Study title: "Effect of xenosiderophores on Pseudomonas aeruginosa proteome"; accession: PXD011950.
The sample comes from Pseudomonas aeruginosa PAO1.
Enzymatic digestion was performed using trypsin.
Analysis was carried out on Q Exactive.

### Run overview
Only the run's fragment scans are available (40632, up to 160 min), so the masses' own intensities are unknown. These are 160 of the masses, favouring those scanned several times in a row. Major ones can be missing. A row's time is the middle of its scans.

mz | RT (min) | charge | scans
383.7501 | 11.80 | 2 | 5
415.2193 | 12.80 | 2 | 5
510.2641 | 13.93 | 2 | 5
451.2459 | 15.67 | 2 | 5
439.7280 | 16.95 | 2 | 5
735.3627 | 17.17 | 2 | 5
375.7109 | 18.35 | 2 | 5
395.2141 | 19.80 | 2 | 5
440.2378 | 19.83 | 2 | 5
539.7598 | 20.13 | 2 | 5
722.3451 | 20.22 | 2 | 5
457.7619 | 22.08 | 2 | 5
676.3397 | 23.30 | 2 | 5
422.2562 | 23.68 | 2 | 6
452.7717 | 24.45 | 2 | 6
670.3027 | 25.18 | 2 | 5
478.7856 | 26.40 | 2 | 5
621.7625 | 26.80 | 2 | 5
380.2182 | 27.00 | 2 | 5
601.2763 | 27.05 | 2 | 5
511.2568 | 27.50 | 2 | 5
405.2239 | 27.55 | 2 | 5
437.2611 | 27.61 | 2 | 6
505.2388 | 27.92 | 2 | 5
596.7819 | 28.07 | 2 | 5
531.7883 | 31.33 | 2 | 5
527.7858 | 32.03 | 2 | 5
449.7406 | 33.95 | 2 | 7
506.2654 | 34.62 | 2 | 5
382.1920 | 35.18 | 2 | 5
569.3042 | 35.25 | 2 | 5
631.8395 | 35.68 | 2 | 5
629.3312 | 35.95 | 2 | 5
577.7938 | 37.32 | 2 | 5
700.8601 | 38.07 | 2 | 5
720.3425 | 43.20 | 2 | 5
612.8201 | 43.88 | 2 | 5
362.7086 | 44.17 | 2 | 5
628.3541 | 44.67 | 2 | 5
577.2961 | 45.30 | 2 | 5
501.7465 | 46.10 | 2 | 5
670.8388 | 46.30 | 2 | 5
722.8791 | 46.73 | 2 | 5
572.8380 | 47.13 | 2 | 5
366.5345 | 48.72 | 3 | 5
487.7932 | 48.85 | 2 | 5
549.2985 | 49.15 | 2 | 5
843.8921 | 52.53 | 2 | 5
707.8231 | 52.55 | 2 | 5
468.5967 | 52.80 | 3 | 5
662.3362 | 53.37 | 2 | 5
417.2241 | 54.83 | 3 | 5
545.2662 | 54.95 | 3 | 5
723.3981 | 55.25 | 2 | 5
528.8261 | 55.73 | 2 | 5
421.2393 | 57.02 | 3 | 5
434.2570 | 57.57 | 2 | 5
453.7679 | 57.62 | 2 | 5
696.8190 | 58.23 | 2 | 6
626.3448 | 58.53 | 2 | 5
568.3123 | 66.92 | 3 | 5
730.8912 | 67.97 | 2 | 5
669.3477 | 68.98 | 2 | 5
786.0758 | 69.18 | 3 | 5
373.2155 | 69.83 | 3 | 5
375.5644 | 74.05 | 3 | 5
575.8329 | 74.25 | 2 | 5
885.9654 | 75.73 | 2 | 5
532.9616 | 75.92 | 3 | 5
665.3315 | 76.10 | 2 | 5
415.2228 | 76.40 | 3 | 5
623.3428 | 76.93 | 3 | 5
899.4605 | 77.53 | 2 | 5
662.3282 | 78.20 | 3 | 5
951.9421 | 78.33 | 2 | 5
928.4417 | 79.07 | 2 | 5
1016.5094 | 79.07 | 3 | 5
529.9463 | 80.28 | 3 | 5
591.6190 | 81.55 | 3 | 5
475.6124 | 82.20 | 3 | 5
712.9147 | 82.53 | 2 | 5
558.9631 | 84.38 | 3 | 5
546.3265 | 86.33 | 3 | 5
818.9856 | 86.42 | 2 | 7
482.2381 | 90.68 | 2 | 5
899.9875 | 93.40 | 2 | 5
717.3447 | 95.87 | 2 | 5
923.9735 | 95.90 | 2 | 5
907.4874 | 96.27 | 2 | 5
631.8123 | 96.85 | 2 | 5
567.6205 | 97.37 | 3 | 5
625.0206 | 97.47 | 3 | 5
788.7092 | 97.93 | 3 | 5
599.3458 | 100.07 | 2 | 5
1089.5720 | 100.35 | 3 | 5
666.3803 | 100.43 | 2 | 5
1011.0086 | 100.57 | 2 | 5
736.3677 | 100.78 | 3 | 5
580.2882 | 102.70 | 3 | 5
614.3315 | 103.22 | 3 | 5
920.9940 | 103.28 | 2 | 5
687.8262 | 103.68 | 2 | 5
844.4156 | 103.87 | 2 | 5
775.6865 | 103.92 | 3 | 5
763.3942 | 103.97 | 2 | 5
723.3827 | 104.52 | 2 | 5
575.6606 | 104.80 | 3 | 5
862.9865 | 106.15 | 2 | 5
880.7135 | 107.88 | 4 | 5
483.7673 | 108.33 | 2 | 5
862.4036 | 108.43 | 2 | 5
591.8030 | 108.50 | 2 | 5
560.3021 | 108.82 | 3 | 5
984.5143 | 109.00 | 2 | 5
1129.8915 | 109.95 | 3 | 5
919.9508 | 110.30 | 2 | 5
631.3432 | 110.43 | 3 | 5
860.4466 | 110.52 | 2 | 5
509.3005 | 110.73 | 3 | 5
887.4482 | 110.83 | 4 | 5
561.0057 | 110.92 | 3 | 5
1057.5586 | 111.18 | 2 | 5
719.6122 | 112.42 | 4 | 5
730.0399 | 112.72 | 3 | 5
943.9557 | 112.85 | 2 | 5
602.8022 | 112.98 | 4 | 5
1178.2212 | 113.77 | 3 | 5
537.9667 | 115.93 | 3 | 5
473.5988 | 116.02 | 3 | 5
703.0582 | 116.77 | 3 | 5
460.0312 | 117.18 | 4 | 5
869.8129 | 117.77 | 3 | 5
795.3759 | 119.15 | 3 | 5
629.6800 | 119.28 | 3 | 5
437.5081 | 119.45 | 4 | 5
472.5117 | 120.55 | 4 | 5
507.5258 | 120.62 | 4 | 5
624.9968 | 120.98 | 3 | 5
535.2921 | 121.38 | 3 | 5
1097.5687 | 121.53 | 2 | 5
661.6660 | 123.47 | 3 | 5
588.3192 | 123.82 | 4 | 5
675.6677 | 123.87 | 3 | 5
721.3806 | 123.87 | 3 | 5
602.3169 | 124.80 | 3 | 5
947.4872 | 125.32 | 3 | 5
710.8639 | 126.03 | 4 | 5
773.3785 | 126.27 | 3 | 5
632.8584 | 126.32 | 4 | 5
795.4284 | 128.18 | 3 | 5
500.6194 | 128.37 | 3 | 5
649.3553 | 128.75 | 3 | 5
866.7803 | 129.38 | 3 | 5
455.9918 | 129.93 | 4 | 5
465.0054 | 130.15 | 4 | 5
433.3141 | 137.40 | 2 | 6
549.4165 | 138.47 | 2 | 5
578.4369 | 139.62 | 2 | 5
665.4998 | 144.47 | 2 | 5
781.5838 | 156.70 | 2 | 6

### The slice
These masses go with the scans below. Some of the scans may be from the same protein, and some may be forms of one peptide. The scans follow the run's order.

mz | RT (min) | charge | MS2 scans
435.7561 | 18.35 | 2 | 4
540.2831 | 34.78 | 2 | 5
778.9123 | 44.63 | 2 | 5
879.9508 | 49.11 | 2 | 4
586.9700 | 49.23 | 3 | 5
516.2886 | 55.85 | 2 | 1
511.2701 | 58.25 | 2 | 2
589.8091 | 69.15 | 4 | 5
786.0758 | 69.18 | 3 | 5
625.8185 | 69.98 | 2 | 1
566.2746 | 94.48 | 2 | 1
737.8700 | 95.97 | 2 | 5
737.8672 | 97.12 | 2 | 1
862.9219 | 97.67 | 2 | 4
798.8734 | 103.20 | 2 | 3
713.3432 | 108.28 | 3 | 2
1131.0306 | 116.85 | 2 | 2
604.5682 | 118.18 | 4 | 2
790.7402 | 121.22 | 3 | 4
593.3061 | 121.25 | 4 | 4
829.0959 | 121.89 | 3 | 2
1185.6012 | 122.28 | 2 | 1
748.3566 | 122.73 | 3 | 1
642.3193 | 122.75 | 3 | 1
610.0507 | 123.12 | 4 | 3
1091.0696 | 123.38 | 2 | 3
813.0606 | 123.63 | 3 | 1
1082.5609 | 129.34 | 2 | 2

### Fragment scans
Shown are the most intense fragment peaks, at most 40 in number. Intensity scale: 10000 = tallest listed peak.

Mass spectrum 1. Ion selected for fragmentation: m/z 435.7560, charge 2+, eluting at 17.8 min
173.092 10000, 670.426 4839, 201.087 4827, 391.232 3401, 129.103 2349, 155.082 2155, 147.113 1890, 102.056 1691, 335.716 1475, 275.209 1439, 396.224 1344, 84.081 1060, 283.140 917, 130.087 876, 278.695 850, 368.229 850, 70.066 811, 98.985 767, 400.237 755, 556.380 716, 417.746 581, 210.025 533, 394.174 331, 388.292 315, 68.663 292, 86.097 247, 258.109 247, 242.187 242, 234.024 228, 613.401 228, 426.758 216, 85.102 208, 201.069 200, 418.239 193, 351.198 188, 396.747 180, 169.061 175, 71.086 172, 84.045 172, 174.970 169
Peak assignments:
- 147.113: y1 +K
- 275.209: y2 +K
- 388.292: y3 +L
- 556.380: y5 +PA
- 278.695: y5++
- 613.401: y6 +G
- 670.426: y7 +G
- 335.716: y7++
- 400.237: y8++ +E
- 201.087: b2 +AE
- 258.109: b3 +G
- 129.103: y1-H2O
- 130.087: y1-NH3
- 391.232: y8-H2O++
- 394.174: b5-H2O
- 173.092: a2
- 155.082: internal GP
- 242.187: internal LK
- 283.140: internal GGPA
- 70.066: imm(P)
- 84.045: imm(E-H2O)
- 84.081: imm(K-NH3)
- 86.097: imm(L/I)
- 102.056: imm(E)
Possible sequences:
1) AEGGPALKK [99%]

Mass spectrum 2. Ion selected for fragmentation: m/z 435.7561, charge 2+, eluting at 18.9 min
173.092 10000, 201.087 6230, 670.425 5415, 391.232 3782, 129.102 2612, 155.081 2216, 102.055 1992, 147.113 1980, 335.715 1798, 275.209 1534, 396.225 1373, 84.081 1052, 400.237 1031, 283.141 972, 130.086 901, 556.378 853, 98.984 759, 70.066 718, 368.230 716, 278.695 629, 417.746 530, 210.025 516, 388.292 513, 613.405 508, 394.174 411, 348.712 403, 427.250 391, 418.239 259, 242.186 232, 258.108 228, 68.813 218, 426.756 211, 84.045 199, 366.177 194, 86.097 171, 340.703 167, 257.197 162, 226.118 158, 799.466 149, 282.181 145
The same precursor as scan 1. The peaks in common include scan 1's y2, y3, y5, y5++, y6, y7, y7++ and y8++.
Peak assignments:
- 147.113: y1 +K
- 275.209: y2 +K
- 388.292: y3 +L
- 556.378: y5 +PA
- 278.695: y5++
- 613.405: y6 +G
- 670.425: y7 +G
- 335.715: y7++
- 799.466: y8 +E
- 400.237: y8++
- 201.087: b2 +AE
- 258.108: b3 +G
- 129.102: y1-H2O
- 130.086: y1-NH3
- 257.197: y2-H2O
- 391.232: y8-H2O++
- 394.174: b5-H2O
- 173.092: a2
- 155.081: internal GP
- 226.118: internal GPA
- 242.186: internal LK
- 282.181: internal PAL
- 283.141: internal GGPA
- 70.066: imm(P)
- 84.045: imm(E-H2O)
- 84.081: imm(K-NH3)
- 86.097: imm(L/I)
- 102.055: imm(E)
Possible sequences:
1) AEGGPALKK [99%]

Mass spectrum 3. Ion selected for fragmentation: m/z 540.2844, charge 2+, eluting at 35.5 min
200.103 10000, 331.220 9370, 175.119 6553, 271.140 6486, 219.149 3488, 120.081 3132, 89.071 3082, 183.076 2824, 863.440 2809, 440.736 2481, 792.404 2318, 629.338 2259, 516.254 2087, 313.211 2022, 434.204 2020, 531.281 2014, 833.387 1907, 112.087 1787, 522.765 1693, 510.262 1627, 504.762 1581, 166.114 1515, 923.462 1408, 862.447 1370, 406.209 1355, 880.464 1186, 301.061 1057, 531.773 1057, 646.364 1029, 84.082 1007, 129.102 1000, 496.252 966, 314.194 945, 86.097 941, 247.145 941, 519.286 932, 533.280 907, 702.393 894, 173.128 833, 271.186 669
Peak assignments:
- 175.119: y1 +R
- 331.220: y2 +R
- 533.280: y4 +SD
- 646.364: y5 +I
- 880.464: y7 +AY
- 440.736: y7++
- 504.762: y8++ +Q
- 200.103: b2 +AQ
- 271.140: b3 +A
- 434.204: b4 +Y
- 313.211: y2-H2O
- 314.194: y2-NH3
- 516.254: y4-NH3
- 629.338: y5-NH3
- 792.404: y6-NH3
- 862.447: y7-H2O
- 863.440: y7-NH3
- 496.252: y8-NH3++
- 183.076: b2-NH3
- 406.209: a4
- 531.281: prec-H2O++
- 531.773: prec-NH3++
- 86.097: imm(L/I)
- 112.087: imm(R-NH3)
Possible sequences:
1) AQAYISDRR [99%]

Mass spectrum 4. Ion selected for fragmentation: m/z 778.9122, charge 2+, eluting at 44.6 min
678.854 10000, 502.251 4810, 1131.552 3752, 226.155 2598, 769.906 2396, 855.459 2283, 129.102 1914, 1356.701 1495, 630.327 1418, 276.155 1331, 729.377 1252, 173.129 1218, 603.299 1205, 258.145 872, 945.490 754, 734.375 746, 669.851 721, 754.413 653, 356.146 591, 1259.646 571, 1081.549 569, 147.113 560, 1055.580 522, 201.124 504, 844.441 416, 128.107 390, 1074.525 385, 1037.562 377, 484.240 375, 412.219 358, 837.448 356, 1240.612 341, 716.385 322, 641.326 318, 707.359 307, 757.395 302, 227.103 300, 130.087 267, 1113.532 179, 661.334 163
Peak assignments:
- 147.113: y1 +K
- 276.155: y2 +E
- 502.251: y4 +PE
- 603.299: y5 +T
- 716.385: y6 +L
- 844.441: y7 +Q
- 945.490: y8 +T
- 1074.525: y9 +E
- 1131.552: y10 +G
- 1259.646: y11 +K
- 630.327: y11++
- 1356.701: y12 +P
- 678.854: y12++
- 729.377: y13++ +T
- 201.124: b2 +VT
- 1055.580: b10
- 129.102: y1-H2O
- 130.087: y1-NH3
- 258.145: y2-H2O
- 484.240: y4-H2O
- 1113.532: y10-H2O
- 669.851: y12-H2O++
- 412.219: b8-H2O++
- 1037.562: b10-H2O
- 173.129: a2
- 769.906: prec-H2O++
- 226.155: internal PK
- 227.103: internal PE
- 356.146: internal PEE
- 641.326: internal PKGETQ
Possible sequences:
1) VTPKGETQLTPEEK [99%]

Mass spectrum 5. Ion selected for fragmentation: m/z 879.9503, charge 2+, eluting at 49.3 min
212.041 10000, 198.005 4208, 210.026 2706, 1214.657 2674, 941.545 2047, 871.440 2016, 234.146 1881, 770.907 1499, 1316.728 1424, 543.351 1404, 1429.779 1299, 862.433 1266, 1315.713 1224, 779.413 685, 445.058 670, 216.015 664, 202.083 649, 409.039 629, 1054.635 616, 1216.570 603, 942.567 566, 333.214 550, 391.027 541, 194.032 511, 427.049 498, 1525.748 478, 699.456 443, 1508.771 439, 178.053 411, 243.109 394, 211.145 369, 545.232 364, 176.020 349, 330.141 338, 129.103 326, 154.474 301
Peak assignments:
- 234.146: y2 +SK
- 333.214: y3 +V
- 543.351: y5 +PL
- 699.456: y6 +R
- 941.545: y8 +NQ
- 1054.635: y9 +I
- 1214.657: y10 +C(cam)
- 1315.713: y11 +T
- 1429.779: y12 +N
- 779.413: y13++ +Q
- 202.083: b2 +SN
- 330.141: b3 +Q
- 545.232: b5 +NT
- 1216.570: b10
- 1525.748: b13 +PLV
- 129.103: y1-H2O
- 770.907: y13-NH3++
- 871.440: prec-NH3++
- 211.145: internal PL
- 243.109: internal NQ
- 1316.728: y11 isotope
Possible sequences:
1) SNQNTC(cam)INQRPLVSK [99%]

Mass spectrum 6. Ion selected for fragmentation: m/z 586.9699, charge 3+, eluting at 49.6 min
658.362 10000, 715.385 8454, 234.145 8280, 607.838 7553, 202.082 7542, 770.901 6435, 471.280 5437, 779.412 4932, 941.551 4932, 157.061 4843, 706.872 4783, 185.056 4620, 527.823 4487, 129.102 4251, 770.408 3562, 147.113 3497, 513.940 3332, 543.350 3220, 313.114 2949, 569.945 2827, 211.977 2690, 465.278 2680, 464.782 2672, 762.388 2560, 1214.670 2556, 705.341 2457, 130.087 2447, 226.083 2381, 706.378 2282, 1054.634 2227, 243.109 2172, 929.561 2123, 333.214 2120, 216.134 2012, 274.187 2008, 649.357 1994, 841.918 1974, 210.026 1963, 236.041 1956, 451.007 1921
Same neutral mass as scan 5, at another charge and at about the same time. Shared peaks include that scan's b2, y2, y3, y5, y8, y9, y10 and y13++.
Peak assignments:
- 147.113: y1 +K
- 234.145: y2 +S
- 333.214: y3 +V
- 543.350: y5 +PL
- 941.551: y8 +NQR
- 471.280: y8++
- 1054.634: y9 +I
- 527.823: y9++
- 1214.670: y10 +C(cam)
- 607.838: y10++
- 658.362: y11++ +T
- 715.385: y12++ +N
- 779.412: y13++ +Q
- 202.082: b2 +SN
- 129.102: y1-H2O
- 130.087: y1-NH3
- 216.134: y2-H2O
- 649.357: y11-H2O++
- 706.378: y12-H2O++
- 706.872: y12-NH3++
- 770.408: y13-H2O++
- 770.901: y13-NH3++
- 185.056: b2-NH3
- 313.114: b3-NH3
- 243.109: internal NQ
Possible sequences:
1) SNQNTC(cam)INQRPLVSK [99%]

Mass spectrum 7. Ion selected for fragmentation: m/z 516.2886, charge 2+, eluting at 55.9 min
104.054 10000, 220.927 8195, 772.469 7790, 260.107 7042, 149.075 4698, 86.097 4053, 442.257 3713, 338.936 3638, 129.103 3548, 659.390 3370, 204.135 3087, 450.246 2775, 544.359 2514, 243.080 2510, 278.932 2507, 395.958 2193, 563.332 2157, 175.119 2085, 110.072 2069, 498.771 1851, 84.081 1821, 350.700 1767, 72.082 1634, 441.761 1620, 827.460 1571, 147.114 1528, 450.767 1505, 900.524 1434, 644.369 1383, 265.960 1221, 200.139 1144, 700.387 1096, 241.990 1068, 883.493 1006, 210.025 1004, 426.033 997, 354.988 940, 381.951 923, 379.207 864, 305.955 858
Peak assignments:
- 147.114: y1 +K
- 544.359: y4 +QIR
- 659.390: y5 +D
- 772.469: y6 +L
- 900.524: y7 +Q
- 450.767: y7++
- 260.107: b2 +MQ
- 129.103: y1-H2O
- 883.493: y7-NH3
- 441.761: y7-H2O++
- 442.257: y7-NH3++
- 243.080: b2-NH3
- 84.081: imm(K-NH3)
- 86.097: imm(L/I)
- 104.054: imm(M)
Possible sequences:
1) MQLDQIRK [99%]

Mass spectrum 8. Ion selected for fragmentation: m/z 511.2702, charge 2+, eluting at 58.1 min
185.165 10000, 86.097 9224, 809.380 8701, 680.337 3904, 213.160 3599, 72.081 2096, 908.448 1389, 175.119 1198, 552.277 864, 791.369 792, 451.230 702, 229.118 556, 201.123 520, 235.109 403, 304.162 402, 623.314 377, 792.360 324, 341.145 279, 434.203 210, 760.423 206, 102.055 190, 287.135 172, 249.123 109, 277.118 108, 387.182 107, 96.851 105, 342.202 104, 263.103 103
Peak assignments:
- 175.119: y1 +R
- 304.162: y2 +E
- 451.230: y3 +F
- 552.277: y4 +T
- 623.314: y5 +A
- 680.337: y6 +G
- 809.380: y7 +E
- 908.448: y8 +V
- 213.160: b2 +IV
- 342.202: b3 +E
- 287.135: y2-NH3
- 434.203: y3-NH3
- 791.369: y7-H2O
- 792.360: y7-NH3
- 185.165: a2
- 201.123: internal VE-CO
- 229.118: internal VE
- 249.123: internal TF
- 277.118: internal FE
- 72.081: imm(V)
- 86.097: imm(L/I)
- 102.055: imm(E)
Possible sequences:
1) IVEGATFER [99%]

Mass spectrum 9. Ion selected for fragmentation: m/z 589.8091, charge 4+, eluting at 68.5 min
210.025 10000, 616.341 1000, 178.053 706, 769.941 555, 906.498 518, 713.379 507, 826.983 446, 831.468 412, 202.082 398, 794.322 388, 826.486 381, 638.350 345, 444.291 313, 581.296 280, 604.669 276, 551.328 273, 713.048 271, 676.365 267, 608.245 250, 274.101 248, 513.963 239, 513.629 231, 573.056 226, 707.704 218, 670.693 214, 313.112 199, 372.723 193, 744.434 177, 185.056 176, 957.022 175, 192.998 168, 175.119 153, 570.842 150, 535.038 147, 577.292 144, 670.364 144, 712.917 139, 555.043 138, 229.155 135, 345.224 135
Against scan 6, the neutral mass is about 597.32 Da heavier. The peaks in common include that scan's b2. Shifted by that mass, divided by the ion's charge: that scan's y1 to 744.434 (y7 here), y2 to 831.468 (y8 here), y8++ to 769.941 (y14++ here), y9++ to 826.486 (y15++ here), y10++ to 906.498 (y16++ here).
Peak assignments:
- 175.119: y1 +R
- 345.224: y3 +VA
- 444.291: y4 +V
- 616.341: y6 +GD
- 744.434: y7 +K
- 372.723: y7++
- 831.468: y8 +S
- 570.842: y11++ +PLV
- 712.917: y13++ +QR
- 769.941: y14++ +N
- 513.629: y14+++
- 826.486: y15++ +I
- 551.328: y15+++
- 906.498: y16++ +C(cam)
- 604.669: y16+++
- 957.022: y17++ +T
- 638.350: y17+++
- 676.365: y18+++ +N
- 202.082: b2 +SN
- 185.056: b2-NH3
- 313.112: b3-NH3
- 513.963: y14+++ isotope
- 826.983: y15++ isotope
Possible sequences:
1) SNQNTC(cam)INQRPLVSKGDVVAR [99%]

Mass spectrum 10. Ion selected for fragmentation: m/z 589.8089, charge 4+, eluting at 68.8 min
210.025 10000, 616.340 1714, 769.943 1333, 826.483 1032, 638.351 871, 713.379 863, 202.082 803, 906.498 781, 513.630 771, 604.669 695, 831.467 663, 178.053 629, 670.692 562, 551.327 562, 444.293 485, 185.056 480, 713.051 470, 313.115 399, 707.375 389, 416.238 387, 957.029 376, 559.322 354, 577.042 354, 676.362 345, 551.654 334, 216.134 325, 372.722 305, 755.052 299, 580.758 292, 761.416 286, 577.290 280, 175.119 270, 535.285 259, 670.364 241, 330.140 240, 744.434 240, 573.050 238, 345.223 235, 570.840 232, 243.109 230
Same precursor as scan 9 and at about the same time. Shared peaks include that scan's y14+++, y15++, y15+++, y16++, y16+++, y17++, y17+++ and y18+++.
Peak assignments:
- 175.119: y1 +R
- 345.223: y3 +VA
- 444.293: y4 +V
- 559.322: y5 +D
- 616.340: y6 +G
- 744.434: y7 +K
- 372.722: y7++
- 831.467: y8 +S
- 416.238: y8++
- 570.840: y11++ +PLV
- 769.943: y14++ +NQR
- 513.630: y14+++
- 826.483: y15++ +I
- 551.327: y15+++
- 906.498: y16++ +C(cam)
- 604.669: y16+++
- 957.029: y17++ +T
- 638.351: y17+++
- 676.362: y18+++ +N
- 202.082: b2 +SN
- 330.140: b3 +Q
- 185.056: b2-NH3
- 313.115: b3-NH3
- 216.134: internal SK
- 243.109: internal NQ
Possible sequences:
1) SNQNTC(cam)INQRPLVSKGDVVAR [99%]

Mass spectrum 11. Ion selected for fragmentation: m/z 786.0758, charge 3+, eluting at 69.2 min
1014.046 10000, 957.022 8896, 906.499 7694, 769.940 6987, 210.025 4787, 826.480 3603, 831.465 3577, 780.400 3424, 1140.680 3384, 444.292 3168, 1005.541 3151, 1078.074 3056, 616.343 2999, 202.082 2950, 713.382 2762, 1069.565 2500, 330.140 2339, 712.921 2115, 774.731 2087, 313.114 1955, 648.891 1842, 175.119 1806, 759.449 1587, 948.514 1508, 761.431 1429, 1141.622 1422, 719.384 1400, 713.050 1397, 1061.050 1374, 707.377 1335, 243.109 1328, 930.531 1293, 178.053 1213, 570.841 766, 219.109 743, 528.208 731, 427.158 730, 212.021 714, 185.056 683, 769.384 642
The same neutral mass as scan 10, at another charge and at about the same time. Shared peaks include scan 10's y4, y6, y8, y11++, y14++, y15++, y16++ and y17++.
Peak assignments:
- 175.119: y1 +R
- 444.292: y4 +VVA
- 616.343: y6 +GD
- 831.465: y8 +SK
- 930.531: y9 +V
- 1140.680: y11 +PL
- 570.841: y11++
- 648.891: y12++ +R
- 712.921: y13++ +Q
- 769.940: y14++ +N
- 826.480: y15++ +I
- 906.499: y16++ +C(cam)
- 957.022: y17++ +T
- 1014.046: y18++ +N
- 1078.074: y19++ +Q
- 202.082: b2 +SN
- 330.140: b3 +Q
- 761.431: y14-NH3++
- 948.514: y17-NH3++
- 1005.541: y18-NH3++
- 1069.565: y19-NH3++
- 185.056: b2-NH3
- 313.114: b3-NH3
- 427.158: b4-NH3
- 528.208: b5-NH3
- 780.400: prec-NH3+++
- 243.109: internal NQ
Possible sequences:
1) SNQNTC(cam)INQRPLVSKGDVVAR [99%]

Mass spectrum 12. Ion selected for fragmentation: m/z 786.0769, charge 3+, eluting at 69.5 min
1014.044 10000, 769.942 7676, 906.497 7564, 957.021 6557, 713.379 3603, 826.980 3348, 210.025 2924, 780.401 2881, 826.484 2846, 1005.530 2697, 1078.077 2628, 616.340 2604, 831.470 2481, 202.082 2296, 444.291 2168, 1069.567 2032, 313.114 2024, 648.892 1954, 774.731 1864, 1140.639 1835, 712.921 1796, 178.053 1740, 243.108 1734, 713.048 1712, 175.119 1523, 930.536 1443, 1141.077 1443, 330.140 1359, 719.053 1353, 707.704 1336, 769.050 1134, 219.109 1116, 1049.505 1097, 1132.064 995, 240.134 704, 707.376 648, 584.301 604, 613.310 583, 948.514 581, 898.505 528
The same neutral mass as scan 9, at another charge. Shared peaks include that scan's y4, y6, y8, y13++, y14++, y15++, y16++ and y17++.
Peak assignments:
- 175.119: y1 +R
- 444.291: y4 +VVA
- 616.340: y6 +GD
- 831.470: y8 +SK
- 930.536: y9 +V
- 648.892: y12++ +RPL
- 712.921: y13++ +Q
- 769.942: y14++ +N
- 826.484: y15++ +I
- 906.497: y16++ +C(cam)
- 957.021: y17++ +T
- 1014.044: y18++ +N
- 1078.077: y19++ +Q
- 719.053: y19+++
- 202.082: b2 +SN
- 330.140: b3 +Q
- 948.514: y17-NH3++
- 1005.530: y18-NH3++
- 1069.567: y19-NH3++
- 313.114: b3-NH3
- 780.401: prec-NH3+++
- 243.108: internal NQ
- 826.980: y15++ isotope
Possible sequences:
1) SNQNTC(cam)INQRPLVSKGDVVAR [99%]

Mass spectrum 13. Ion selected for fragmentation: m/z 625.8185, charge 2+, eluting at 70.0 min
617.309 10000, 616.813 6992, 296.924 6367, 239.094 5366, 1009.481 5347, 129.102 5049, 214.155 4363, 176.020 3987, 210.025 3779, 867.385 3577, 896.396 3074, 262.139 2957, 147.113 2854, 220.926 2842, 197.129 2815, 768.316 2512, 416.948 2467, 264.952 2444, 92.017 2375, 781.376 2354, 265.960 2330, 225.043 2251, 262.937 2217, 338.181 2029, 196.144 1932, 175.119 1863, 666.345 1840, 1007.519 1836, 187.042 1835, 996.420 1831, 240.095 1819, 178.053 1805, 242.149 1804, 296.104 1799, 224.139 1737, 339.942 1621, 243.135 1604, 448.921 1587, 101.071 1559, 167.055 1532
Peak assignments:
- 147.113: y1 +K
- 262.139: y2 +D
- 666.345: y5 +KFE
- 781.376: y6 +D
- 896.396: y7 +D
- 1009.481: y8 +L
- 242.149: b2 +QL
- 129.102: y1-H2O
- 224.139: b2-H2O
- 101.071: a1
- 214.155: a2
- 616.813: prec-H2O++
- 617.309: prec-NH3++
Possible sequences:
1) QLLDDKFEDK [99%]

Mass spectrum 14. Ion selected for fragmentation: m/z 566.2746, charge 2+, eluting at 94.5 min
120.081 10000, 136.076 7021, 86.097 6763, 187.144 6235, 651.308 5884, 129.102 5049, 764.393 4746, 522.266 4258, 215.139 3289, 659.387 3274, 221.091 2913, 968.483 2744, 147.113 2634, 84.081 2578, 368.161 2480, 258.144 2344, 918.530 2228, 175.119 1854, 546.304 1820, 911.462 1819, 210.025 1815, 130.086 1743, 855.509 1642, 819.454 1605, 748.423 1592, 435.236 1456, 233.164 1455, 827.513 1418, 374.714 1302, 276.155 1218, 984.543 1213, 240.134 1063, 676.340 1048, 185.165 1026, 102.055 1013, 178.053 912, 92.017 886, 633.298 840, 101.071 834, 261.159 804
Peak assignments:
- 175.119: y1 +R
- 435.236: y3 +PY
- 522.266: y4 +S
- 651.308: y5 +E
- 764.393: y6 +L
- 911.462: y7 +F
- 968.483: y8 +G
- 221.091: b2 +YG
- 368.161: b3 +F
- 633.298: y5-H2O
- 233.164: internal FL-CO
- 261.159: internal FL
- 86.097: imm(L/I)
- 102.055: imm(E)
- 120.081: imm(F)
- 136.076: imm(Y)
Possible sequences:
1) YGFLESPYR [99%]

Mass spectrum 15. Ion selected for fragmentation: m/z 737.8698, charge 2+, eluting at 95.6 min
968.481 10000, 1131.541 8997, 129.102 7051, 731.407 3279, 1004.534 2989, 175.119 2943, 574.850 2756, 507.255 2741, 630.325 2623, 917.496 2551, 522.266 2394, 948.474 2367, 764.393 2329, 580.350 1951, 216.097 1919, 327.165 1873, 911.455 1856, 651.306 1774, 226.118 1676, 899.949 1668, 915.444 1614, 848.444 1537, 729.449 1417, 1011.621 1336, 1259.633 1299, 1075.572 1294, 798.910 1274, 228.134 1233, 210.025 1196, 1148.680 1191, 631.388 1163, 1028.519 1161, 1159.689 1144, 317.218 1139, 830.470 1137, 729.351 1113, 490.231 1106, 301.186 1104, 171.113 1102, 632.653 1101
Relative to scan 14, the neutral mass is about 343.19 Da heavier. The peaks in common include scan 14's y1, y4, y5, y6, y7 and y8.
Peak assignments:
- 175.119: y1 +R
- 522.266: y4 +SPY
- 651.306: y5 +E
- 764.393: y6 +L
- 911.455: y7 +F
- 968.481: y8 +G
- 1131.541: y9 +Y
- 1259.633: y10 +K
- 630.325: y10++
- 216.097: b2 +TN
- 507.255: b4 +KY
- 327.165: b3-NH3
- 490.231: b4-NH3
- 729.351: prec-NH3++
Possible sequences:
1) TNKYGFLESPYR [99%]

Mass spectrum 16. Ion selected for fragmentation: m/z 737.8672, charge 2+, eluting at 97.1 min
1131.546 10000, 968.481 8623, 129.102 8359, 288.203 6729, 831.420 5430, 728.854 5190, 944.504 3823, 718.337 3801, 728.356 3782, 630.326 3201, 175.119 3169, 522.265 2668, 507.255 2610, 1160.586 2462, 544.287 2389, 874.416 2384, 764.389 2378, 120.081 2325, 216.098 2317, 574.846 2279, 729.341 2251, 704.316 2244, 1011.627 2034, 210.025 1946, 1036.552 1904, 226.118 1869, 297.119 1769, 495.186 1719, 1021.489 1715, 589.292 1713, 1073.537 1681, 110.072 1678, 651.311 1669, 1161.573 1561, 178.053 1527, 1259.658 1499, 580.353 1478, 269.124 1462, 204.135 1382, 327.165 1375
The same precursor as scan 15. Shared peaks include that scan's y1, y4, y5, y6, y8, y9, y10 and y10++.
Peak assignments:
- 175.119: y1 +R
- 522.265: y4 +SPY
- 651.311: y5 +E
- 764.389: y6 +L
- 968.481: y8 +GF
- 1131.546: y9 +Y
- 1259.658: y10 +K
- 630.326: y10++
- 216.098: b2 +TN
- 507.255: b4 +KY
- 327.165: b3-NH3
- 728.854: prec-H2O++
- 120.081: imm(F)
Possible sequences:
1) TNKYGFLESPYR [99%]

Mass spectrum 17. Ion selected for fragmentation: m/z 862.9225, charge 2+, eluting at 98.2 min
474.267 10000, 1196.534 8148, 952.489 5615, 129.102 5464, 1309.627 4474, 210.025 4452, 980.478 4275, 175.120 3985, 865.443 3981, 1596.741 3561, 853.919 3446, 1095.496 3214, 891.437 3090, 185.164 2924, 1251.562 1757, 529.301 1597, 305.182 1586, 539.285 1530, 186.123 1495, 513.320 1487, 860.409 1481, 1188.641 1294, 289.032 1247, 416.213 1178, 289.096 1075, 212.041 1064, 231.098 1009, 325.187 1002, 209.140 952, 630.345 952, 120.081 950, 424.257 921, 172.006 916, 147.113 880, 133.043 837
Peak assignments:
- 175.120: y1 +R
- 474.267: y4 +GLE
- 865.443: y7 +YLD
- 980.478: y8 +D
- 1095.496: y9 +D
- 1196.534: y10 +T
- 1309.627: y11 +I
- 1596.741: y14 +GTE
- 186.123: b2 +KG
- 416.213: b4 +TE
- 529.301: b5 +I
- 630.345: b6 +T
- 860.409: b8 +DD
- 1251.562: b11 +YLD
- 853.919: prec-H2O++
- 231.098: internal TE
Possible sequences:
1) KGTEITDDYLDGLER [99%]

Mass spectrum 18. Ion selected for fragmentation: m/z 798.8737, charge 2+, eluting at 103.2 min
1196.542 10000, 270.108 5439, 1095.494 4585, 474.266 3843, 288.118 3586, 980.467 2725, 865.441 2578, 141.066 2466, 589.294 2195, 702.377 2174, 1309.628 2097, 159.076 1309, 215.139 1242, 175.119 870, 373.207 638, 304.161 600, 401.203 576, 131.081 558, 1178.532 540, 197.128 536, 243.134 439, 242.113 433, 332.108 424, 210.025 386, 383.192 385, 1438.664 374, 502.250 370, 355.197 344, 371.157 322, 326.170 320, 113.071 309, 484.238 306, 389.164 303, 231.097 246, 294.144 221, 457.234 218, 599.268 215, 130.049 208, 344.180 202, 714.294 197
Compared with scan 17, the neutral mass is about 128.10 Da lighter. The peaks in common include that scan's y1, y4, y7, y8, y9, y10 and y11. Moved by the same mass: scan 17's b4 to 288.118 (b3 here), b5 to 401.203 (b4 here), b6 to 502.250 (b5 here).
Peak assignments:
- 175.119: y1 +R
- 304.161: y2 +E
- 474.266: y4 +GL
- 589.294: y5 +D
- 702.377: y6 +L
- 865.441: y7 +Y
- 980.467: y8 +D
- 1095.494: y9 +D
- 1196.542: y10 +T
- 1309.628: y11 +I
- 1438.664: y12 +E
- 159.076: b2 +GT
- 288.118: b3 +E
- 401.203: b4 +I
- 502.250: b5 +T
- 1178.532: y10-H2O
- 141.066: b2-H2O
- 270.108: b3-H2O
- 383.192: b4-H2O
- 484.238: b5-H2O
- 599.268: b6-H2O
- 714.294: b7-H2O
- 131.081: a2
- 373.207: a4
- 197.128: internal IT-H2O
- 215.139: internal IT
- 231.097: internal TE
- 243.134: internal EI
- 326.170: internal TEI-H2O
- 332.108: internal TDD
- 344.180: internal TEI
Possible sequences:
1) GTEITDDYLDGLER [99%]

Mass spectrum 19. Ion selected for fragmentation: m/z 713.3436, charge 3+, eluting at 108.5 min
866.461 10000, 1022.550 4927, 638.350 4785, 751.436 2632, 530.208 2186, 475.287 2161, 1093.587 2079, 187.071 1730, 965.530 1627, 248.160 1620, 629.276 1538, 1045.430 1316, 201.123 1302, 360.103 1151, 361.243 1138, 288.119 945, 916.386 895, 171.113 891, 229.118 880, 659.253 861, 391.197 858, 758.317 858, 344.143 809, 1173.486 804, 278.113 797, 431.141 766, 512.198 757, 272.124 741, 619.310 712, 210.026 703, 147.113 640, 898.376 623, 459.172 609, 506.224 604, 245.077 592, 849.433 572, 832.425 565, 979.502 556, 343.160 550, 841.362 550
Peak assignments:
- 147.113: y1 +K
- 248.160: y2 +T
- 361.243: y3 +L
- 475.287: y4 +N
- 638.350: y5 +Y
- 751.436: y6 +I
- 866.461: y7 +D
- 965.530: y8 +V
- 1022.550: y9 +G
- 1093.587: y10 +A
- 171.113: b2 +VA
- 530.208: b5 +DDE
- 629.276: b6 +V
- 758.317: b7 +E
- 916.386: b9 +TG
- 1045.430: b10 +E
- 1173.486: b12 +AG
- 849.433: y7-NH3
- 512.198: b5-H2O
- 841.362: b8-H2O
- 898.376: b9-H2O
- 187.071: internal AD
- 201.123: internal EV-CO
- 229.118: internal EV
- 245.077: internal DE
- 272.124: internal GVD
- 278.113: internal YN
- 288.119: internal ETG
- 343.160: internal AGVD
- 344.143: internal DEV
- 360.103: internal DDE
- 391.197: internal IYN
- 431.141: internal ADDE
- 459.172: internal DDEV
- 506.224: internal DIYN
Possible sequences:
1) VADDEVETGEAGVDIYNLTK [99%]

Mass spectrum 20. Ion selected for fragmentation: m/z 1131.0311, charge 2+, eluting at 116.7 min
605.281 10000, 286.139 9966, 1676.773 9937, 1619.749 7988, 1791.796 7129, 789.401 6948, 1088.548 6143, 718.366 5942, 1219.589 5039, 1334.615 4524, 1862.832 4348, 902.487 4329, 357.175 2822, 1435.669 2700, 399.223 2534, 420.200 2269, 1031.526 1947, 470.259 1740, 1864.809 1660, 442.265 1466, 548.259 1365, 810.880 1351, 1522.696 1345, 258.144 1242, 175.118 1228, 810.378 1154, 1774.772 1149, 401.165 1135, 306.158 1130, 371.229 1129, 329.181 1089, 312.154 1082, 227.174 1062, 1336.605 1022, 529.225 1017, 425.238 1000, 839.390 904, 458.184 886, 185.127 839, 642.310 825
Peak assignments:
- 175.118: y1 +R
- 306.158: y2 +M
- 420.200: y3 +N
- 548.259: y4 +Q
- 605.281: y5 +G
- 718.366: y6 +L
- 789.401: y7 +A
- 902.487: y8 +L
- 1031.526: y9 +E
- 1088.548: y10 +G
- 1219.589: y11 +M
- 1334.615: y12 +D
- 1435.669: y13 +T
- 1522.696: y14 +S
- 1619.749: y15 +P
- 810.378: y15++
- 1676.773: y16 +G
- 1791.796: y17 +D
- 1862.832: y18 +A
- 286.139: b3 +GDI
- 399.223: b4 +L
- 470.259: b5 +A
- 642.310: b7 +DG
- 1774.772: y17-NH3
- 258.144: a3
- 371.229: a4
- 442.265: a5
- 185.127: internal LA
- 227.174: internal IL
- 357.175: internal LADG
- 401.165: internal PSTD
- 810.880: y15++ isotope
Possible sequences:
1) GDILADGPSTDMGELALGQNMR [99%]

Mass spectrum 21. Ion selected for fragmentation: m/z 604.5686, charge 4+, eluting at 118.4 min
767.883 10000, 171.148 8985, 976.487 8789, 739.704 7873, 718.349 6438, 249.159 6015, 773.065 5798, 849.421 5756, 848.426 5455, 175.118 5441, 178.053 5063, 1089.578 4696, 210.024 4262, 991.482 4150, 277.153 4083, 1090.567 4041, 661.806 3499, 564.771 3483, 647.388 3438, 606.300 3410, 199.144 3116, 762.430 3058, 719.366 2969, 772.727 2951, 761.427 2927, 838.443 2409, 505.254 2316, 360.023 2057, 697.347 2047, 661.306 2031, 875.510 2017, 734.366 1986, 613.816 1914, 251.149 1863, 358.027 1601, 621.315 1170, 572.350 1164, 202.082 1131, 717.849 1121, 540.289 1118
Peak assignments:
- 175.118: y1 +R
- 505.254: y4 +C(cam)VA
- 606.300: y5 +T
- 848.426: y7 +EL
- 976.487: y8 +Q
- 1089.578: y9 +I
- 613.816: y10++ +H
- 739.704: y18+++
- 772.727: y19+++ +V
- 199.144: b2 +VV
- 171.148: a2
- 773.065: y19+++ isotope
Possible sequences:
1) VVQEDRFTTIHIQELTC(cam)VAR [90%]

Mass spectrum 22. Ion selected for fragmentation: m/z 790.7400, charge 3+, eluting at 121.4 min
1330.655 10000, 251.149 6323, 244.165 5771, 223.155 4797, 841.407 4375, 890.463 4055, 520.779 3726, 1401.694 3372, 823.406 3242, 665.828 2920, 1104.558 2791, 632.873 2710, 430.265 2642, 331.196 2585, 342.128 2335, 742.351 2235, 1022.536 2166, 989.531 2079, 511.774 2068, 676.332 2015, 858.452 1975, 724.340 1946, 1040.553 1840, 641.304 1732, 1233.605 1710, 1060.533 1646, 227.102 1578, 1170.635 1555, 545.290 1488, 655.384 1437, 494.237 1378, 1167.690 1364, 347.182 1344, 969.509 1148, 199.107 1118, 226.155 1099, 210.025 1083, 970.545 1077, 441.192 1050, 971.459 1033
Peak assignments:
- 244.165: y2 +PK
- 331.196: y3 +S
- 430.265: y4 +V
- 545.290: y5 +D
- 676.332: y6 +M
- 890.463: y8 +TL
- 989.531: y9 +V
- 1104.558: y10 +D
- 1233.605: y11 +E
- 1330.655: y12 +P
- 665.828: y12++
- 1401.694: y13 +A
- 1060.533: y19++
- 251.149: b2 +HL
- 494.237: b4 +NE
- 641.304: b5 +F
- 742.351: b6 +T
- 969.509: b8 +VK
- 1040.553: b9 +A
- 520.779: b9++
- 226.155: y2-H2O
- 347.182: b3-H2O
- 724.340: b6-H2O
- 823.406: b7-H2O
- 1022.536: b9-H2O
- 511.774: b9-H2O++
- 223.155: a2
- 199.107: internal PE-CO
- 227.102: internal PE
- 342.128: internal PED
Possible sequences:
1) HLNEFTVKAPEDVTLMDVSPK [99%]

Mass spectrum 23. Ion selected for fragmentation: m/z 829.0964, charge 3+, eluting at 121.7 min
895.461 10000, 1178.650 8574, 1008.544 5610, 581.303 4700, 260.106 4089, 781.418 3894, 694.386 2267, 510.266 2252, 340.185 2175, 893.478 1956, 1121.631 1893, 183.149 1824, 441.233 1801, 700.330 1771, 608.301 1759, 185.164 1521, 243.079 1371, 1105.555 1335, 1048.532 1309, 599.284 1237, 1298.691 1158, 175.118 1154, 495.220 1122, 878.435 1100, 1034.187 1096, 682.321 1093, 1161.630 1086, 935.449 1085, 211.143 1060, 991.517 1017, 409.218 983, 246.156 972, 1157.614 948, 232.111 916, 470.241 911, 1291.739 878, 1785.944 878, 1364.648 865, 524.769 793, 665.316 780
Peak assignments:
- 175.118: y1 +R
- 246.156: y2 +A
- 409.218: y3 +Y
- 510.266: y4 +T
- 581.303: y5 +A
- 694.386: y6 +L
- 781.418: y7 +S
- 895.461: y8 +N
- 1008.544: y9 +I
- 1121.631: y10 +L
- 1178.650: y11 +G
- 1291.739: y12 +I
- 1785.944: y17
- 893.478: y17++
- 260.106: b2 +VC(cam)
- 470.241: b4 +PI
- 599.284: b5 +E
- 700.330: b6 +T
- 1364.648: b13
- 878.435: y8-NH3
- 991.517: y9-NH3
- 1161.630: y11-NH3
- 682.321: b6-H2O
- 232.111: a2
- 183.149: internal PI-CO
- 211.143: internal PI
- 340.185: internal PIE
- 441.233: internal PIET
- 495.220: internal PEGPN
- 608.301: internal PEGPNI
Possible sequences:
1) VC(cam)PIETPEGPNIGLINSLATYAR [99%]

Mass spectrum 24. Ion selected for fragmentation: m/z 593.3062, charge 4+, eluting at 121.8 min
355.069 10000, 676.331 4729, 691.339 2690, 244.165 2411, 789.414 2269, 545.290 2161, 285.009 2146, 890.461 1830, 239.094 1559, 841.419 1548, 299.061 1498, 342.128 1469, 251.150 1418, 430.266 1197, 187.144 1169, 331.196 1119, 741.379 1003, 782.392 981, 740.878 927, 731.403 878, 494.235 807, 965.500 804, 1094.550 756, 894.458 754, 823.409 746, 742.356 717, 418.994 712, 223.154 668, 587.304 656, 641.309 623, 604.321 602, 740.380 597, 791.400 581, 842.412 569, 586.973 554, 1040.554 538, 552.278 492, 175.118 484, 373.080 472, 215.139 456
The same neutral mass as scan 22, at another charge and at about the same time. Shared peaks include that scan's b6, b9, y2, y3, y4, y5, y6 and y8.
Peak assignments:
- 244.165: y2 +PK
- 331.196: y3 +S
- 430.266: y4 +V
- 545.290: y5 +D
- 676.331: y6 +M
- 789.414: y7 +L
- 890.461: y8 +T
- 251.150: b2 +HL
- 494.235: b4 +NE
- 641.309: b5 +F
- 742.356: b6 +T
- 841.419: b7 +V
- 1040.554: b9 +KA
- 691.339: b12++ +PED
- 740.878: b13++ +V
- 791.400: b14++ +T
- 823.409: b7-H2O
- 782.392: b14-H2O++
- 223.154: a2
- 187.144: internal TL-CO
- 215.139: internal TL
- 342.128: internal PED
- 741.379: b13++ isotope
Possible sequences:
1) HLNEFTVKAPEDVTLMDVSPK [99%]

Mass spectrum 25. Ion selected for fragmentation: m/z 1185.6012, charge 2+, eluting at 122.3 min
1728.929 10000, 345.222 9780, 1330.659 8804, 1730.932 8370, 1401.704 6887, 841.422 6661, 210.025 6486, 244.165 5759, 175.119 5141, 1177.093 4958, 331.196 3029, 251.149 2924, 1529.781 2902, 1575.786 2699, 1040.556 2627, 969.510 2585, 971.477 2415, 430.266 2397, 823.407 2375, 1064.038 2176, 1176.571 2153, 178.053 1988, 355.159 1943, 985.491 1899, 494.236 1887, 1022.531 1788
The same neutral mass as scan 24, in a different charge state and at about the same time. The peaks in common include that scan's b2, b4, b7, b9, y2, y3 and y4.
Peak assignments:
- 244.165: y2 +PK
- 331.196: y3 +S
- 430.266: y4 +V
- 1330.659: y12
- 1401.704: y13 +A
- 1529.781: y14 +K
- 251.149: b2 +HL
- 494.236: b4 +NE
- 841.422: b7 +FTV
- 969.510: b8 +K
- 1040.556: b9 +A
- 1064.038: b19++
- 823.407: b7-H2O
- 1022.531: b9-H2O
- 1177.093: prec-NH3++
Possible sequences:
1) HLNEFTVKAPEDVTLMDVSPK [90%]

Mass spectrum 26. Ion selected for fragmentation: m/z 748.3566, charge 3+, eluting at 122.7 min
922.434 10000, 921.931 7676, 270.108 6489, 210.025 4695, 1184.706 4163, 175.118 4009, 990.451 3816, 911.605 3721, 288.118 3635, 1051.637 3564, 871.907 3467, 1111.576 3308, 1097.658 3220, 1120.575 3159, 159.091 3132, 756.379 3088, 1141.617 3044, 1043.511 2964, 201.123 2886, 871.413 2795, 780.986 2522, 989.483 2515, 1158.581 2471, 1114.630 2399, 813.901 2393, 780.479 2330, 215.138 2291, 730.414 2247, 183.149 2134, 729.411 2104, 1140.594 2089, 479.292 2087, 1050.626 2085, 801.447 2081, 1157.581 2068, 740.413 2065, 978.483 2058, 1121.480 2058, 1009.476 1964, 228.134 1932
Peak assignments:
- 1120.575: y9
- 756.379: y12++ +YLD
- 813.901: y13++ +D
- 871.413: y14++ +D
- 921.931: y15++ +T
- 978.483: y16++ +I
- 288.118: b3 +GTE
- 270.108: b3-H2O
- 990.451: b9-H2O
- 159.091: imm(W)
- 922.434: y15++ isotope
Possible sequences:
1) GTEITDDYLDGLERGQWFK [90%]

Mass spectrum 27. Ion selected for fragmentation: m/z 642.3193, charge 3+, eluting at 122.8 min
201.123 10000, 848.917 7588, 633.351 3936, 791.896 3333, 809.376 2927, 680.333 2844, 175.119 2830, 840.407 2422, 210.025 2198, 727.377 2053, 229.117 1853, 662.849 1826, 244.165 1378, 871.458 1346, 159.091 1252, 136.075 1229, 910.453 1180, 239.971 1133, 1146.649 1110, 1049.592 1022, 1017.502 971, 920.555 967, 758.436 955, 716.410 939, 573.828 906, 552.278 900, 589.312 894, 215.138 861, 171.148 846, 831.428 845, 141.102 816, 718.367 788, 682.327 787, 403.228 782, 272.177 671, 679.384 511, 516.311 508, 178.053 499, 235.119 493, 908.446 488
Compared with scan 8, the neutral mass is about 903.41 Da heavier. Recurring here: that scan's y1, y4, y6, y7 and y8.
Peak assignments:
- 175.119: y1 +R
- 552.278: y4 +TFE
- 680.333: y6 +GA
- 809.376: y7 +E
- 908.446: y8 +V
- 589.312: y10++ +RI
- 662.849: y11++ +F
- 727.377: y12++ +E
- 791.896: y13++ +E
- 848.917: y14++ +N
- 229.117: b2 +DL
- 1017.502: b8
- 718.367: y12-H2O++
- 840.407: y14-NH3++
- 201.123: a2
Possible sequences:
1) DLNEEFRIVEGATFER [99%]

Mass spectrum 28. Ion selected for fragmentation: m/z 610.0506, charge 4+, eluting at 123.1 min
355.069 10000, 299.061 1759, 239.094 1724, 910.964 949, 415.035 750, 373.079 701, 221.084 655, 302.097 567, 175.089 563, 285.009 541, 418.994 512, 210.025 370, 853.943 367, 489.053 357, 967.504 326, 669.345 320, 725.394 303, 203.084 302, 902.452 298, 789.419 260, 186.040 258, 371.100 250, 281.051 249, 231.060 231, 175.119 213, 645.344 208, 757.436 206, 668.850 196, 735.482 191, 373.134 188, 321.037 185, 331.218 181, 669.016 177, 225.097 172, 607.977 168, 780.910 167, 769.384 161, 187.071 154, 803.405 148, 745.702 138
Peak assignments:
- 175.119: y1 +R
- 331.218: y2 +R
- 668.850: y11++
- 725.394: y12++ +L
- 789.419: y13++ +Q
- 853.943: y14++ +E
- 910.964: y15++ +N
- 967.504: y16++ +L
- 645.344: y16+++
- 669.016: y17+++ +A
- 745.702: y19+++ +DD
- 769.384: y20+++ +A
- 203.084: b2 +MA
- 780.910: y13-NH3++
- 902.452: y15-NH3++
- 175.089: a2
- 669.345: y17+++ isotope
Possible sequences:
1) MADDALNEQLEKAQAYISDRR [99%]

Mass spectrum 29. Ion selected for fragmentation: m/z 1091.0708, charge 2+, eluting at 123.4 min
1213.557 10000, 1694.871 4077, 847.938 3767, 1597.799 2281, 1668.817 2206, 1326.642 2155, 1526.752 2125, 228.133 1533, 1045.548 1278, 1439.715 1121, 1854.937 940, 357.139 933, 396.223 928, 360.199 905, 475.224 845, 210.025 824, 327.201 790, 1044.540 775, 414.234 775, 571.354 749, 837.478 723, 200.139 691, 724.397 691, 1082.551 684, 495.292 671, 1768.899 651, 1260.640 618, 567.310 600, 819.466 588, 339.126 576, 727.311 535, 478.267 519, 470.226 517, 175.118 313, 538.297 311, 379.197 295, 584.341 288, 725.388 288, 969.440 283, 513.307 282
Peak assignments:
- 175.118: y1 +R
- 360.199: y3 +AN
- 475.224: y4 +D
- 727.311: y6 +HD
- 969.440: y8 +LE
- 1213.557: y10 +PF
- 1326.642: y11 +I
- 1439.715: y12 +L
- 1526.752: y13 +S
- 1597.799: y14 +A
- 1668.817: y15 +A
- 1854.937: y17 +SV
- 228.133: b2 +QV
- 327.201: b3 +V
- 414.234: b4 +S
- 513.307: b5 +V
- 584.341: b6 +A
- 396.223: b4-H2O
- 495.292: b5-H2O
- 567.310: b6-NH3
- 724.397: b8-H2O
- 725.388: b8-NH3
- 837.478: b9-H2O
- 200.139: a2
- 1082.551: prec-NH3++
Possible sequences:
1) QVVSVAASLIPFLEHDDANR [99%]

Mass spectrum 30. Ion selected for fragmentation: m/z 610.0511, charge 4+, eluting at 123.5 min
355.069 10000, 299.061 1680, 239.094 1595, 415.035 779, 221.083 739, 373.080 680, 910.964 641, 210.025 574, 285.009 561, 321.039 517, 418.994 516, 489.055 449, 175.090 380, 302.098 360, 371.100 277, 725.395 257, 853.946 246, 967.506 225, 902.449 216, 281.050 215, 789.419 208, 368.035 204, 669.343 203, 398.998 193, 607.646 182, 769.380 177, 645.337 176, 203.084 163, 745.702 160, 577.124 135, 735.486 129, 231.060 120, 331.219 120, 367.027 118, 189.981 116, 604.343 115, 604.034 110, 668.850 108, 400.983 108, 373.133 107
The same precursor as scan 28 and at about the same time. The peaks in common include that scan's y12++, y13++, y14++, y15++, y16++, y16+++, y19+++ and y20+++.
Peak assignments:
- 331.219: y2 +RR
- 668.850: y11++
- 725.395: y12++ +L
- 789.419: y13++ +Q
- 853.946: y14++ +E
- 910.964: y15++ +N
- 607.646: y15+++
- 967.506: y16++ +L
- 645.337: y16+++
- 745.702: y19+++ +DDA
- 769.380: y20+++ +A
- 203.084: b2 +MA
- 902.449: y15-NH3++
- 175.090: a2
Possible sequences:
1) MADDALNEQLEKAQAYISDRR [90%]

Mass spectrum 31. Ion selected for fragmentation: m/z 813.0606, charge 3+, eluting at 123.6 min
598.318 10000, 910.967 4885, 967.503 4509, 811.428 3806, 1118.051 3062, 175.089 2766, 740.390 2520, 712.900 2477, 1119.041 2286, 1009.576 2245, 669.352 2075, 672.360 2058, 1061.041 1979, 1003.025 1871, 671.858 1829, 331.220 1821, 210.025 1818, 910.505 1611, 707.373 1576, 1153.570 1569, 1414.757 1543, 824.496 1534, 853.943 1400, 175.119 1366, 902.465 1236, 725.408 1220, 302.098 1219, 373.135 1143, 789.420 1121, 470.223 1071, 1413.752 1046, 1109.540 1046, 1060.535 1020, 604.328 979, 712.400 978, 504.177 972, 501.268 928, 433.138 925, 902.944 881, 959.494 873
The same neutral mass as scan 28, at another charge. The peaks in common include scan 28's y1, y2, y13++, y14++, y15++ and y16++.
Peak assignments:
- 175.119: y1 +R
- 331.220: y2 +R
- 604.328: y10++
- 789.420: y13++ +QLE
- 853.943: y14++ +E
- 910.967: y15++ +N
- 967.503: y16++ +L
- 1003.025: y17++ +A
- 1060.535: y18++ +D
- 1118.051: y19++ +D
- 1153.570: y20++ +A
- 433.138: b4
- 504.177: b5 +A
- 1109.540: y19-NH3++
- 175.089: a2
- 302.098: internal ADD
- 373.135: internal ADDA
- 1061.041: y18++ isotope
Possible sequences:
1) MADDALNEQLEKAQAYISDRR [99%]
Probable second peptide in the scan: RLLVEGGVGQFADALVAAAPPGAEK, charge 3, m/z 812.78; its peaks: y5 501.268, y6 598.318, y7 669.352, y8 740.390, y9 811.428, b8 824.496, b10 1009.576, b14 1413.752

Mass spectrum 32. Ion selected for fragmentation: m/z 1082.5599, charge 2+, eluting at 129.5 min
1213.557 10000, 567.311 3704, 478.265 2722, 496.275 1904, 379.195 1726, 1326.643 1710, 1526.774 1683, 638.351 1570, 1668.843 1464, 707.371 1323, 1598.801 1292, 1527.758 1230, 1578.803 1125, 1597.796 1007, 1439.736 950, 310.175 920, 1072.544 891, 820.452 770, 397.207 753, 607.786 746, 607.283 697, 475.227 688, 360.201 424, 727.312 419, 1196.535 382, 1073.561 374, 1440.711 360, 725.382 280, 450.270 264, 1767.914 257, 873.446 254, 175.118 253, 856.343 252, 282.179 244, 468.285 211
Relative to scan 29, the neutral mass is about 17.02 Da lighter. Shared peaks include that scan's y4, y6, y10, y11, y12, y13, y14 and y15. Shifted by that mass: that scan's b3 to 310.175, b4 to 397.207, b5 to 496.275, b6 to 567.311.
Peak assignments:
- 175.118: y1 +R
- 360.201: y3 +AN
- 475.227: y4 +D
- 727.312: y6 +HD
- 856.343: y7 +E
- 1213.557: y10 +PFL
- 607.283: y10++
- 1326.643: y11 +I
- 1439.736: y12 +L
- 1526.774: y13 +S
- 1597.796: y14 +A
- 1668.843: y15 +A
- 1767.914: y16 +V
- 310.175: b3 +(pyro)-QVV
- 397.207: b4 +S
- 496.275: b5 +V
- 567.311: b6 +A
- 638.351: b7 +A
- 725.382: b8 +S
- 1196.535: y10-NH3
- 379.195: b4-H2O
- 478.265: b5-H2O
- 707.371: b8-H2O
- 820.452: b9-H2O
- 282.179: a3
- 468.285: a5
- 1073.561: prec-H2O++
- 607.786: y10++ isotope
- 1598.801: y14 isotope
Possible sequences:
1) (pyro)-QVVSVAASLIPFLEHDDANR [99%]

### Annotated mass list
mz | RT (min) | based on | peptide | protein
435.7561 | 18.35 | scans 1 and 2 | AEGGPALKK | rpoB
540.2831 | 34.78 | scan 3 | AQAYISDRR | rpoB
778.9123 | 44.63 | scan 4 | VTPKGETQLTPEEK | rpoB
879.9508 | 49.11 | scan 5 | SNQNTC(cam)INQRPLVSK | rpoB
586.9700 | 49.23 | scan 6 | SNQNTC(cam)INQRPLVSK | rpoB
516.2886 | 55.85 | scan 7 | MQLDQIRK | rpoB
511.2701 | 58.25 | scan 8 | IVEGATFER | rpoB
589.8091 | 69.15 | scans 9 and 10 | SNQNTC(cam)INQRPLVSKGDVVAR | rpoB
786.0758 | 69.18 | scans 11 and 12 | SNQNTC(cam)INQRPLVSKGDVVAR | rpoB
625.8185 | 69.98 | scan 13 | QLLDDKFEDK | rpoB
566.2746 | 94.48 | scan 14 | YGFLESPYR | rpoB
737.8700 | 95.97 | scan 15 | TNKYGFLESPYR | rpoB
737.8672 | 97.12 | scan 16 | TNKYGFLESPYR | rpoB
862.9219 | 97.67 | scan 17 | KGTEITDDYLDGLER | rpoB
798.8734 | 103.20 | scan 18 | GTEITDDYLDGLER | rpoB
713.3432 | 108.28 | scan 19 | VADDEVETGEAGVDIYNLTK | rpoB
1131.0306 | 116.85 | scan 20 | GDILADGPSTDMGELALGQNMR | rpoB
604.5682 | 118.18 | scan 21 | VVQEDRFTTIHIQELTC(cam)VAR | rpoB
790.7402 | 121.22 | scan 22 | HLNEFTVKAPEDVTLMDVSPK | rpoB
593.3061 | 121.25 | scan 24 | HLNEFTVKAPEDVTLMDVSPK | rpoB
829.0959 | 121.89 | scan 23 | VC(cam)PIETPEGPNIGLINSLATYAR | rpoB
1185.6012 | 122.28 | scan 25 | HLNEFTVKAPEDVTLMDVSPK | rpoB
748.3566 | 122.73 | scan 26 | GTEITDDYLDGLERGQWFK | rpoB
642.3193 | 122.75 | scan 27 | DLNEEFRIVEGATFER | rpoB
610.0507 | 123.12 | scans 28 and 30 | MADDALNEQLEKAQAYISDRR | rpoB
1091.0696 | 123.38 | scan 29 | QVVSVAASLIPFLEHDDANR | rpoB
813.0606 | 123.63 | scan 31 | MADDALNEQLEKAQAYISDRR | rpoB
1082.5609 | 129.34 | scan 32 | (pyro)-QVVSVAASLIPFLEHDDANR | rpoB

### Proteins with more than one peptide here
- Scans 1, 2, 3, 4, 5, 6, 7, 8, 9, 10, 11, 12, 13, 14, 15, 16, 17, 18, 19, 20, 21, 22, 23, 24, 25, 26, 27, 28, 29, 30, 31 and 32: 21 peptides of DNA-directed RNA polymerase subunit beta (rpoB, Q51561). These scans cover residues 563-597, 643-683, 741-760, 764-806, 827-846, 892-905, 956-979, 989-1016 and 1019-1049 of its 1357 residues.